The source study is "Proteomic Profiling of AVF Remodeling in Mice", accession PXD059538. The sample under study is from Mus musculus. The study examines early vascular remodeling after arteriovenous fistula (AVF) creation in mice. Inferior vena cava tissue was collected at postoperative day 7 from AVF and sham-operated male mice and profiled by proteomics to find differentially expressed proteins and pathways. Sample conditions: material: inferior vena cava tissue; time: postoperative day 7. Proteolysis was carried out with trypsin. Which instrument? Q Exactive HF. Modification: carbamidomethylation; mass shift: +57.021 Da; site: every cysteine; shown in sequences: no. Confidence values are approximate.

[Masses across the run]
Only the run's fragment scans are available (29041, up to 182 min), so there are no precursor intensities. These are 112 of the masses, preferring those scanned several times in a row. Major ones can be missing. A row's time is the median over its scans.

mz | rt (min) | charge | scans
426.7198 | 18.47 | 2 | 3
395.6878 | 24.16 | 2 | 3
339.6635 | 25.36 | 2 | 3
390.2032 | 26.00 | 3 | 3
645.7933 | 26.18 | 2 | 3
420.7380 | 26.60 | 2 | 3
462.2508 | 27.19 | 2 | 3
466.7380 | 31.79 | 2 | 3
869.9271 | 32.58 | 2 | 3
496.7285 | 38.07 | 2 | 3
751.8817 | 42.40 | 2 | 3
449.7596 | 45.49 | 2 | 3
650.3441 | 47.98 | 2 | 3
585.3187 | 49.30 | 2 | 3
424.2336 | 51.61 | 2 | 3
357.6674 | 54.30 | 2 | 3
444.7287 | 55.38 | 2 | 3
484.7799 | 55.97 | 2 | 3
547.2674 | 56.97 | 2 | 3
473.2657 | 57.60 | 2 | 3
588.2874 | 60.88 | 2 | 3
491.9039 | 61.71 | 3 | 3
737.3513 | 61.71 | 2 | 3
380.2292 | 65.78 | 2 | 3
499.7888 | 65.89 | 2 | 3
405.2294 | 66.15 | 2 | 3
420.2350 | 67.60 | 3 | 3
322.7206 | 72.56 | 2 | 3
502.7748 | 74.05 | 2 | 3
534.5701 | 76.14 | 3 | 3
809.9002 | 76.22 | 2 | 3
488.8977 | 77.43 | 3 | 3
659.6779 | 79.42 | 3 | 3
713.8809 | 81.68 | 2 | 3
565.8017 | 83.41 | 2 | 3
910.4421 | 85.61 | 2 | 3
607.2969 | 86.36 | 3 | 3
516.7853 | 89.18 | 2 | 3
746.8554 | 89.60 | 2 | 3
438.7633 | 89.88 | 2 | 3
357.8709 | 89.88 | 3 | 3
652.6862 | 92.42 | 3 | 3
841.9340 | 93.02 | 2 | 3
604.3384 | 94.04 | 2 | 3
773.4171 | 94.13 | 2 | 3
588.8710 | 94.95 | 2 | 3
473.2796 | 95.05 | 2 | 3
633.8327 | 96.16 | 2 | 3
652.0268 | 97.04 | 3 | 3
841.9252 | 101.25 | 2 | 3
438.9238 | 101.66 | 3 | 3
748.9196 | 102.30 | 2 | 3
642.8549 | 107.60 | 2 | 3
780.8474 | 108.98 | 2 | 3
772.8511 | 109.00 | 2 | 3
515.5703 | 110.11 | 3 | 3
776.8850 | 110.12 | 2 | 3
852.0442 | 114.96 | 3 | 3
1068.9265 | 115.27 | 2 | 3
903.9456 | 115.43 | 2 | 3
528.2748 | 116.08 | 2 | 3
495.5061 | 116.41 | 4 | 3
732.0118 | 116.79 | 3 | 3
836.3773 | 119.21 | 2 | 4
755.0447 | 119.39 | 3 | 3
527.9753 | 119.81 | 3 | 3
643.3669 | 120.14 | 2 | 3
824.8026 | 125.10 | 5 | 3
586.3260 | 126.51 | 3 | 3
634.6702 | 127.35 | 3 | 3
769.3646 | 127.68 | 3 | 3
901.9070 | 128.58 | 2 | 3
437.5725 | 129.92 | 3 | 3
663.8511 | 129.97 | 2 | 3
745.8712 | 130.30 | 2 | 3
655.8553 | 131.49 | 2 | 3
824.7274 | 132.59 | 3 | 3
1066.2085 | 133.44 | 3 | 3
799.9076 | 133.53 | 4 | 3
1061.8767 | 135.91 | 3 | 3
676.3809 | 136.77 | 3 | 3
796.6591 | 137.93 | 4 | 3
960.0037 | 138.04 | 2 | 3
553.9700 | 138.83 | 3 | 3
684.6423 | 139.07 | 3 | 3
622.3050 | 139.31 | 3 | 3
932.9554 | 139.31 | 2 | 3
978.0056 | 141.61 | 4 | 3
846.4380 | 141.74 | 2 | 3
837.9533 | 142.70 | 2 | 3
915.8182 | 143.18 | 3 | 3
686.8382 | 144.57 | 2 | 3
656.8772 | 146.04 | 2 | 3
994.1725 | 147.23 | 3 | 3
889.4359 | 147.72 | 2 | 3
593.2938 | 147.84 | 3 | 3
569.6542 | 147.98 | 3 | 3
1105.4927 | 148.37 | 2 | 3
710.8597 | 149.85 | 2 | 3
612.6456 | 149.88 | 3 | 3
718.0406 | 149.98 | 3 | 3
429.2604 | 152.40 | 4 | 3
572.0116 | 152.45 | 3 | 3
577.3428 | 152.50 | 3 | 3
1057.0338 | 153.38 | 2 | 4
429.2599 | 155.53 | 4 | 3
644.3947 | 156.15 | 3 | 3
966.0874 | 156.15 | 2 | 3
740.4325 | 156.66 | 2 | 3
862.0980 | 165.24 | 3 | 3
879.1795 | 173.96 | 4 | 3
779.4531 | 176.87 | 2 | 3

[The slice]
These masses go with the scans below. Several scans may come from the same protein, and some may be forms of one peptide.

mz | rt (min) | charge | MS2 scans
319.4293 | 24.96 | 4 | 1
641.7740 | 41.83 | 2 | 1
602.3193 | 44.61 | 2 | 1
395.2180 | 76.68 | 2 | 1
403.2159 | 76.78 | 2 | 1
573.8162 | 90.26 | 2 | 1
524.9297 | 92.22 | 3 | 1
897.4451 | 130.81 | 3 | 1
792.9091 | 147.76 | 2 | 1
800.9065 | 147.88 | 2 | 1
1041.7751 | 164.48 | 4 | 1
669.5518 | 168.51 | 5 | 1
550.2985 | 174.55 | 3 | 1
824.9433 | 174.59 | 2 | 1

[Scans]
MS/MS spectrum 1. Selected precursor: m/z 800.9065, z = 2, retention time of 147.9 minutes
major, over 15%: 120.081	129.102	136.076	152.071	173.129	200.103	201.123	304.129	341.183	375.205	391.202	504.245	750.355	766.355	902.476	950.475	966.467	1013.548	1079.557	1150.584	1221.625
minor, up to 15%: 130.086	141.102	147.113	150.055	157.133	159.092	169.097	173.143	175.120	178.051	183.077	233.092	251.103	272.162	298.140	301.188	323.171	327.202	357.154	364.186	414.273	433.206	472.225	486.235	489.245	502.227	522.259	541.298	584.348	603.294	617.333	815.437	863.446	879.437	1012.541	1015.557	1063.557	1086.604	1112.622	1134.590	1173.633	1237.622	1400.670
Putative peptide: SLYSAISLFNNPM(ox)K
Match probability: 99%
Protein: Asporin (Aspn, Q99MQ4)
Matched peaks: 120.08 (F immonium); 129.10 (y1-H2O); 130.09 (y1-NH3); 136.08 (Y immonium); 147.11 (y1); 173.13 (a2); 201.12 (b2); 233.09 (internal-YS-H2O); 251.10 (internal-YS); 272.16 (internal-SAI); 327.20 (y3-CH4SO); 364.19 (b3); 375.21 (internal-LFN); 391.20 (y3); 433.21 (b4-H2O); 489.25 (internal-LFNN); 504.25 (b5-H2O); 522.26 (b5); 617.33 (b6-H2O); 766.36 (y6); 815.44 (y7-CH4SO); 879.44 (y7); 902.48 (y8-CH4SO); 966.47 (y8); 1015.56 (y9-CH4SO); 1079.56 (y9); 1150.58 (y10); 1173.63 (y11-CH4SO); 1237.62 (y11); 1400.67 (y12)

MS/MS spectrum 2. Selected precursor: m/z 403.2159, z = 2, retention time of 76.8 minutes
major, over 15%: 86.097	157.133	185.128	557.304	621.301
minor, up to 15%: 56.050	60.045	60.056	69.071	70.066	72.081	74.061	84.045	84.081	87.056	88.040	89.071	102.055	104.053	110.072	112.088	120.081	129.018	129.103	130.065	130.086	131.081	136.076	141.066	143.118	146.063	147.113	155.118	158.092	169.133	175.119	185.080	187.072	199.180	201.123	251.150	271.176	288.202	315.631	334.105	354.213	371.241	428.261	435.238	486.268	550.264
Putative peptide: AIADM(ox)LR
Match probability: 99%
Protein: Talin-1 (Tln1, P26039)
Matched peaks: 86.10 (L/I immonium); 88.04 (D immonium); 104.05 (M immonium); 112.09 (R-NH3 immonium); 157.13 (a2); 158.09 (y1-NH3); 175.12 (y1); 185.13 (b2); 187.07 (internal-AD); 271.18 (y2-NH3); 288.20 (y2); 334.11 (internal-ADM(ox)); 371.24 (y3-CH4SO); 435.24 (y3); 486.27 (y4-CH4SO); 550.26 (y4); 557.30 (y5-CH4SO); 621.30 (y5)

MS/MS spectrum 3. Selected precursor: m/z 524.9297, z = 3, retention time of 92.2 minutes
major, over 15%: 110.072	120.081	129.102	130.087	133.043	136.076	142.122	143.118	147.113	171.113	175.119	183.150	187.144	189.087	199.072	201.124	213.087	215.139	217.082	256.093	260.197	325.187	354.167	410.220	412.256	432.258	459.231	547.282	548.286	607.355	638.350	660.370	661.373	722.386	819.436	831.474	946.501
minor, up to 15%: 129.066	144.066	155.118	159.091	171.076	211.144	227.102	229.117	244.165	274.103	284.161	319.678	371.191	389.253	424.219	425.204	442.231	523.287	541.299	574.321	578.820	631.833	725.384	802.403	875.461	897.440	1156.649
Putative peptide: QELAVFCSPEPPAK
Match probability: 99%
Protein: Talin-1 (Tln1, P26039)
Matched peaks: 120.08 (F immonium); 129.10 (y1-H2O); 130.09 (y1-NH3); 133.04 (C(cam) immonium); 147.11 (y1); 201.12 (y2-NH3); 319.68 (y6(2+)); 354.17 (b3-NH3); 371.19 (b3); 412.26 (y4); 424.22 (b4-H2O); 425.20 (b4-NH3); 442.23 (b4); 523.29 (b5-H2O); 541.30 (b5); 638.35 (y6); 725.38 (y7)

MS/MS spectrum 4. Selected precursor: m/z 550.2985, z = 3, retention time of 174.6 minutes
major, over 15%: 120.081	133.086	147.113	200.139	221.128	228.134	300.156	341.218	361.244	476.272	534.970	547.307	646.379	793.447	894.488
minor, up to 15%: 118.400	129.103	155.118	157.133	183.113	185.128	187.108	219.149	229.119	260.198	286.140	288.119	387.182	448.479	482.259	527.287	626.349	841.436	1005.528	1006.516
Putative peptide: NLLADVETFVADTLK
Match probability: 99%
Protein: Src kinase-associated phosphoprotein 2 (Skap2, Q3UND0)
Matched peaks: 120.08 (F immonium); 129.10 (y1-H2O); 147.11 (y1); 157.13 (internal-LA-CO); 185.13 (internal-LA); 200.14 (a2); 228.13 (b2); 229.12 (internal-VE); 260.20 (y2); 286.14 (internal-ADV); 288.12 (internal-ADT); 300.16 (internal-LAD); 341.22 (b3); 361.24 (y3); 476.27 (y4); 527.29 (b5); 547.31 (y5); 626.35 (b6); 646.38 (y6); 793.45 (y7); 894.49 (y8); 1005.53 (y9-H2O); 1006.52 (y9-NH3)

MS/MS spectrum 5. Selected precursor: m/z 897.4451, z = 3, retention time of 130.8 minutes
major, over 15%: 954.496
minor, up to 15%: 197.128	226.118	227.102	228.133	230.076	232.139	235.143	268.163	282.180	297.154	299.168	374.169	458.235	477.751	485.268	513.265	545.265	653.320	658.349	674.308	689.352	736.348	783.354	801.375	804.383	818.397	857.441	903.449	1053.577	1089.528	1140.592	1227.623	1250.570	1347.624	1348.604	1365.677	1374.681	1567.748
Putative peptide: AVDNLSAFASNPEFSSVPAQISPEGR
Match probability: 90%
Protein: Talin-1 (Tln1, P26039)
Matched peaks: 197.13 (internal-VP); 227.10 (internal-PE); 228.13 (internal-NL); 230.08 (internal-DN); 232.14 (y2); 268.16 (internal-VPA); 297.15 (internal-PAQ); 374.17 (internal-PEF); 458.24 (y4); 477.75 (y9(2+)); 485.27 (a5); 513.27 (b5); 545.27 (y5); 653.32 (b7-H2O); 658.35 (y6); 801.38 (b8-NH3); 818.40 (b8); 857.44 (y8); 954.50 (y9); 1089.53 (y21(2+)); 1140.59 (y11); 1227.62 (y12); 1374.68 (y13)

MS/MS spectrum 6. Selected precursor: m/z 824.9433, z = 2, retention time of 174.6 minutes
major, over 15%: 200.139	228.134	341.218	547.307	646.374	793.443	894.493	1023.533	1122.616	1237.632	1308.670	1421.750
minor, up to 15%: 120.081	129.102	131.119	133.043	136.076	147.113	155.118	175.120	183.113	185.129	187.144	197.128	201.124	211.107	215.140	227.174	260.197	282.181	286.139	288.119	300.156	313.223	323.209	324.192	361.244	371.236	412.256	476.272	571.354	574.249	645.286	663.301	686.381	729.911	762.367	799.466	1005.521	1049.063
The same neutral mass as scan 4, in a different charge state and at about the same time. The peaks in common include that scan's y1, y2, y3, y4, y5, y6, y7 and y8.
Putative peptide: NLLADVETFVADTLK
Match probability: 99%
Protein: Src kinase-associated phosphoprotein 2 (Skap2, Q3UND0)
Matched peaks: 120.08 (F immonium); 129.10 (y1-H2O); 147.11 (y1); 185.13 (internal-LA); 187.14 (internal-TL-CO); 197.13 (internal-TL-H2O); 200.14 (a2); 211.11 (b2-NH3); 215.14 (internal-TL); 227.17 (internal-LL); 228.13 (b2); 260.20 (y2); 286.14 (internal-ADV); 288.12 (internal-ADT); 300.16 (internal-LAD); 313.22 (a3); 323.21 (b3-H2O); 324.19 (b3-NH3); 341.22 (b3); 361.24 (y3); 412.26 (b4); 476.27 (y4); 547.31 (y5); 646.37 (y6); 793.44 (y7); 894.49 (y8); 1005.52 (y9-H2O); 1023.53 (y9); 1122.62 (y10); 1237.63 (y11); 1308.67 (y12); 1421.75 (y13)

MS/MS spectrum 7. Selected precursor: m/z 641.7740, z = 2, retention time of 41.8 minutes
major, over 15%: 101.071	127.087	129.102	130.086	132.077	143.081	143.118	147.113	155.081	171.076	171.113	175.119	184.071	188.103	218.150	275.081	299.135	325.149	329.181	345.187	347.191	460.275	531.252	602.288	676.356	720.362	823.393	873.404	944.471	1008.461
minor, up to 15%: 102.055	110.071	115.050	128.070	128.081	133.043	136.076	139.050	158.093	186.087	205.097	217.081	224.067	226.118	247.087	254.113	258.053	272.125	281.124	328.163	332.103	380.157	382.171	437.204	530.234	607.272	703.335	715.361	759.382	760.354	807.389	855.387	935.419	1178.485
Putative peptide: NCGQM(ox)SEIEAK
Match probability: 99%
Protein: Talin-1 (Tln1, P26039)
Matched peaks: 101.07 (Q immonium); 102.06 (E immonium); 129.10 (y1-H2O); 130.09 (y1-NH3); 133.04 (C(cam) immonium); 147.11 (y1); 218.15 (y2); 247.09 (a2); 258.05 (b2-NH3); 275.08 (b2); 329.18 (y3-H2O); 332.10 (b3); 347.19 (y3); 460.28 (y4); 676.36 (y6); 823.39 (y7); 944.47 (y9-CH4SO); 1008.46 (y9)

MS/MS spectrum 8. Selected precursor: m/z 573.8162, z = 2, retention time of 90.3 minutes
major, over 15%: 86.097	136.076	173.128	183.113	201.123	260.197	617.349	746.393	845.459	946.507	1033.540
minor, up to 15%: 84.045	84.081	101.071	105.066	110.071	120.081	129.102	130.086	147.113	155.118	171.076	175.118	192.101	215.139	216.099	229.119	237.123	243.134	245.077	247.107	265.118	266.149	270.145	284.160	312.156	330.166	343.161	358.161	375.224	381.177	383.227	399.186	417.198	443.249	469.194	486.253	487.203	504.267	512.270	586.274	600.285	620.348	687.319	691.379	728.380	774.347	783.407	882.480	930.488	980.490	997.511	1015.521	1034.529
Putative peptide: ISTVELEDLK
Match probability: 99%
Protein: Asporin (Aspn, Q99MQ4)
Matched peaks: 84.05 (E-H2O immonium); 84.08 (K-NH3 immonium); 86.10 (L/I immonium); 129.10 (y1-H2O); 130.09 (y1-NH3); 147.11 (y1); 173.13 (a2); 183.11 (b2-H2O); 201.12 (b2); 215.14 (internal-EL-CO); 229.12 (internal-VE); 243.13 (internal-EL); 245.08 (internal-ED); 260.20 (y2); 284.16 (b3-H2O); 312.16 (internal-TVE-H2O); 330.17 (internal-TVE); 358.16 (internal-LED); 375.22 (y3); 383.23 (b4-H2O); 417.20 (internal-STVE); 443.25 (internal-TVEL); 486.25 (y4-H2O); 487.20 (internal-ELED); 504.27 (y4); 512.27 (b5-H2O); 617.35 (y5); 728.38 (y6-H2O); 746.39 (y6); 845.46 (y7); 946.51 (y8); 1015.52 (y9-H2O); 1033.54 (y9)

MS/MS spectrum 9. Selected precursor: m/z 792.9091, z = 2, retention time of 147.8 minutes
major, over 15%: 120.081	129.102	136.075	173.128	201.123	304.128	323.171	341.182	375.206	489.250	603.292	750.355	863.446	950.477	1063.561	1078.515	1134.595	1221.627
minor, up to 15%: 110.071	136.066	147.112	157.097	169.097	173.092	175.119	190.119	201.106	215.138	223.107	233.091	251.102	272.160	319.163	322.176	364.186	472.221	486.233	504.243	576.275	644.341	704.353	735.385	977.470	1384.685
Against scan 1, the neutral mass is about 15.99 Da lighter. Recurring here: that scan's b2, b3 and y1. Shifted by that mass: that scan's y3 to 375.21, y6 to 750.36, y7 to 863.45, y8 to 950.48, y9 to 1063.56.
Putative peptide: SLYSAISLFNNPMK
Match probability: 99%
Protein: Asporin (Aspn, Q99MQ4)
Matched peaks: 120.08 (F immonium); 129.10 (y1-H2O); 136.08 (Y immonium); 147.11 (y1); 173.13 (a2); 201.12 (b2); 223.11 (internal-YS-CO); 233.09 (internal-YS-H2O); 251.10 (internal-YS); 272.16 (internal-SAI); 364.19 (b3); 375.21 (y3); 472.22 (y4-NH3); 489.25 (y4); 504.24 (b5-H2O); 603.29 (y5); 704.35 (b7-H2O); 750.36 (y6); 863.45 (y7); 950.48 (y8); 1063.56 (y9); 1134.60 (y10); 1221.63 (y11); 1384.69 (y12)

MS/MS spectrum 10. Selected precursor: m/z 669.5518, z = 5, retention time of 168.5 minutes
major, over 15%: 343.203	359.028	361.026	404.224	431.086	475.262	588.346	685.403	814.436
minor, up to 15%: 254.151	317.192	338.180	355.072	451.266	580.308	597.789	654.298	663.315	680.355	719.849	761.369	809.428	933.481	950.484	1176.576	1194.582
Putative peptide: EGISQEALHTQMLTAVQEISHLIEPLASAAR
Match probability: 90%
Protein: Talin-1 (Tln1, P26039)
Matched peaks: 317.19 (y3); 338.18 (internal-ISH); 343.20 (y7(2+)); 404.22 (y4); 451.27 (internal-ISHL); 475.26 (y5); 588.35 (y6); 597.79 (b11(2+)); 654.30 (b12-H2O(2+)); 663.32 (b12(2+)); 685.40 (y7); 719.85 (b13(2+)); 761.37 (b14-H2O(2+)); 809.43 (y15-NH3(2+)); 814.44 (y8); 1176.58 (b11-H2O); 1194.58 (b11)

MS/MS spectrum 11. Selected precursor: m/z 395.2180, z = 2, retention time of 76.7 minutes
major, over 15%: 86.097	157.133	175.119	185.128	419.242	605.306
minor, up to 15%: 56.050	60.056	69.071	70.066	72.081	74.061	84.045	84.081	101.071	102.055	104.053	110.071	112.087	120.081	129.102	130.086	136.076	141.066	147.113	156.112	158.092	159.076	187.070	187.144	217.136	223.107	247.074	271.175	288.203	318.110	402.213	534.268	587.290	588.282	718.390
Compared with scan 2, the neutral mass is about 16.00 Da lighter. Recurring here: scan 2's b2, y1 and y2. Shifted by that mass: that scan's y3 to 419.24, y4 to 534.27, y5 to 605.31.
Putative peptide: AIADMLR
Match probability: 99%
Protein: Talin-1 (Tln1, P26039)
Matched peaks: 86.10 (L/I immonium); 104.05 (M immonium); 112.09 (R-NH3 immonium); 157.13 (a2); 158.09 (y1-NH3); 159.08 (internal-AD-CO); 175.12 (y1); 185.13 (b2); 187.07 (internal-AD); 247.07 (internal-DM); 271.18 (y2-NH3); 288.20 (y2); 318.11 (internal-ADM); 402.21 (y3-NH3); 419.24 (y3); 534.27 (y4); 587.29 (y5-H2O); 588.28 (y5-NH3); 605.31 (y5); 718.39 (y6)

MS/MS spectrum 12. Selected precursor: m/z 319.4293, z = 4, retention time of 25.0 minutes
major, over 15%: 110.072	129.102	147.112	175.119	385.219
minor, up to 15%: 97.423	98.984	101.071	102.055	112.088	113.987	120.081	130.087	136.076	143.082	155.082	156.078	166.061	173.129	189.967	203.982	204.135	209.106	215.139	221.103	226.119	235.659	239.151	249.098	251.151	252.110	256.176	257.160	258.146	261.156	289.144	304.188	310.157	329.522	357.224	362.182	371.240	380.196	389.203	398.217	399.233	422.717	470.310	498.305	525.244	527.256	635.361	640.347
Putative peptide: VREIHLEHNK
Match probability: 99%
Protein: Asporin (Aspn, Q99MQ4)
Matched peaks: 102.06 (E immonium); 110.07 (H immonium); 112.09 (R-NH3 immonium); 120.08 (b2-NH3(2+)); 129.10 (y1-H2O); 130.09 (y1-NH3); 147.11 (y1); 239.15 (b2-NH3); 251.15 (internal-IH); 252.11 (internal-HN); 256.18 (b2); 261.16 (y2); 357.22 (a3); 380.20 (y6-H2O(2+)); 385.22 (b3); 389.20 (y6(2+)); 398.22 (y3); 399.23 (internal-REI); 470.31 (a4); 498.31 (b4); 527.26 (y4); 635.36 (b5); 640.35 (y5)

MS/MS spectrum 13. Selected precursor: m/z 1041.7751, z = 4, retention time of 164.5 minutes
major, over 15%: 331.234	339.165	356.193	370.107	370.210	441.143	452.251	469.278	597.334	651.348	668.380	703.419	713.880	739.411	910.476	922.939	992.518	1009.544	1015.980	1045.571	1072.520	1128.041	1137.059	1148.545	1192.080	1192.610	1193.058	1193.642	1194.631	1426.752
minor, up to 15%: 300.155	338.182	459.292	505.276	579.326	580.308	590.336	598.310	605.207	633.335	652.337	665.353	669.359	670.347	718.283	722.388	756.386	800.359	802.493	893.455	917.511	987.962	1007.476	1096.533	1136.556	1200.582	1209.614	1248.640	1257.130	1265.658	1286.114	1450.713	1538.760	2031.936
Putative peptide: QNLLQAAGNVGQASGELLQQIGESDTDPHFQDVLMQLAK
Match probability: 99%
Protein: Talin-1 (Tln1, P26039)
Matched peaks: 300.16 (internal-GEL); 331.23 (y3); 338.18 (b3-H2O); 339.17 (b3-NH3); 356.19 (b3); 370.21 (internal-LQQ); 452.25 (b4-NH3); 459.29 (y4); 469.28 (b4); 579.33 (b5-H2O); 580.31 (b5-NH3); 590.34 (y5); 597.33 (b5); 651.35 (b6-NH3); 665.35 (y11(2+)); 668.38 (b6); 703.42 (y6); 713.88 (y12(2+)); 722.39 (b7-NH3); 739.41 (b7); 802.49 (y7); 893.46 (b9-NH3); 910.48 (b9); 917.51 (y8); 922.94 (y16(2+)); 992.52 (b10-NH3); 1007.48 (y18-NH3(2+)); 1009.54 (b10); 1015.98 (y18(2+)); 1045.57 (y9); 1072.52 (y19(2+)); 1128.04 (y20-NH3(2+)); 1136.56 (y20(2+)); 1137.06 (y20(2+) 13C); 1194.63 (b12); 1200.58 (y21(2+)); 1248.64 (b13-NH3); 1257.13 (y22(2+)); 1265.66 (b13); 1426.75 (y12); 1538.76 (b16)

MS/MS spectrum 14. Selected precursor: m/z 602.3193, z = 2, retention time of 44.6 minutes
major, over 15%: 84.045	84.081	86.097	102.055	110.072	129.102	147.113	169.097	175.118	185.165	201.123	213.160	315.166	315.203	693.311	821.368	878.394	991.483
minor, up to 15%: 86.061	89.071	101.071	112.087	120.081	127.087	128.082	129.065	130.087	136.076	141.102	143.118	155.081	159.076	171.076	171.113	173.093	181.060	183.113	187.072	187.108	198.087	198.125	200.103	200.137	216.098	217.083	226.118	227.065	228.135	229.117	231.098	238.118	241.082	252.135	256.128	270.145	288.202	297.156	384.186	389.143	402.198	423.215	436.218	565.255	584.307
Putative peptide: LVIGGAQESSSR
Match probability: 99%
Protein: Phostensin (Ppp1r18, Q8BQ30)
Matched peaks: 84.05 (E-H2O immonium); 86.10 (L/I immonium); 101.07 (Q immonium); 102.06 (E immonium); 112.09 (R-NH3 immonium); 129.07 (internal-GA); 143.12 (internal-IG-CO); 171.11 (internal-IG); 175.12 (y1); 185.17 (a2); 200.10 (internal-AQ); 213.16 (b2); 217.08 (internal-ES); 228.14 (internal-IGG); 436.22 (y4); 565.26 (y5); 693.31 (y6); 821.37 (y8); 878.39 (y9); 991.48 (y10)

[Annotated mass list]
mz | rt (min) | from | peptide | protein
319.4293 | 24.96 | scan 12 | VREIHLEHNK | Aspn
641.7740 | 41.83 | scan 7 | NCGQM(ox)SEIEAK | Tln1
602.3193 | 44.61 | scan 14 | LVIGGAQESSSR | Ppp1r18
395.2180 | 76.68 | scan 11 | AIADMLR | Tln1
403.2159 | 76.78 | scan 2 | AIADM(ox)LR | Tln1
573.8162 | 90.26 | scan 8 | ISTVELEDLK | Aspn
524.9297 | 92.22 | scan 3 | QELAVFCSPEPPAK | Tln1
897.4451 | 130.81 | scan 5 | AVDNLSAFASNPEFSSVPAQISPEGR | Tln1
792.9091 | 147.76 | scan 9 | SLYSAISLFNNPMK | Aspn
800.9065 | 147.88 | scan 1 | SLYSAISLFNNPM(ox)K | Aspn
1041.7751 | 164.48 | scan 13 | QNLLQAAGNVGQASGELLQQIGESDTDPHFQDVLMQLAK | Tln1
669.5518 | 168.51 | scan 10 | EGISQEALHTQMLTAVQEISHLIEPLASAAR | Tln1
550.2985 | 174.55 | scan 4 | NLLADVETFVADTLK | Skap2
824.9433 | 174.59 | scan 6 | NLLADVETFVADTLK | Skap2

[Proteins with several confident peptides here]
- Scans 1, 8, 9 and 12: 3 peptides of Asporin (Aspn, Q99MQ4). These scans cover residues 246-255, 284-293 and 335-348 of its 373 residues.
- Scans 2, 3, 5, 7, 10, 11 and 13: 6 peptides of Talin-1 (Tln1, P26039). These scans cover residues 285-295, 635-673, 1568-1593, 1691-1721, 2155-2168 and 2211-2217 of its 2541 residues.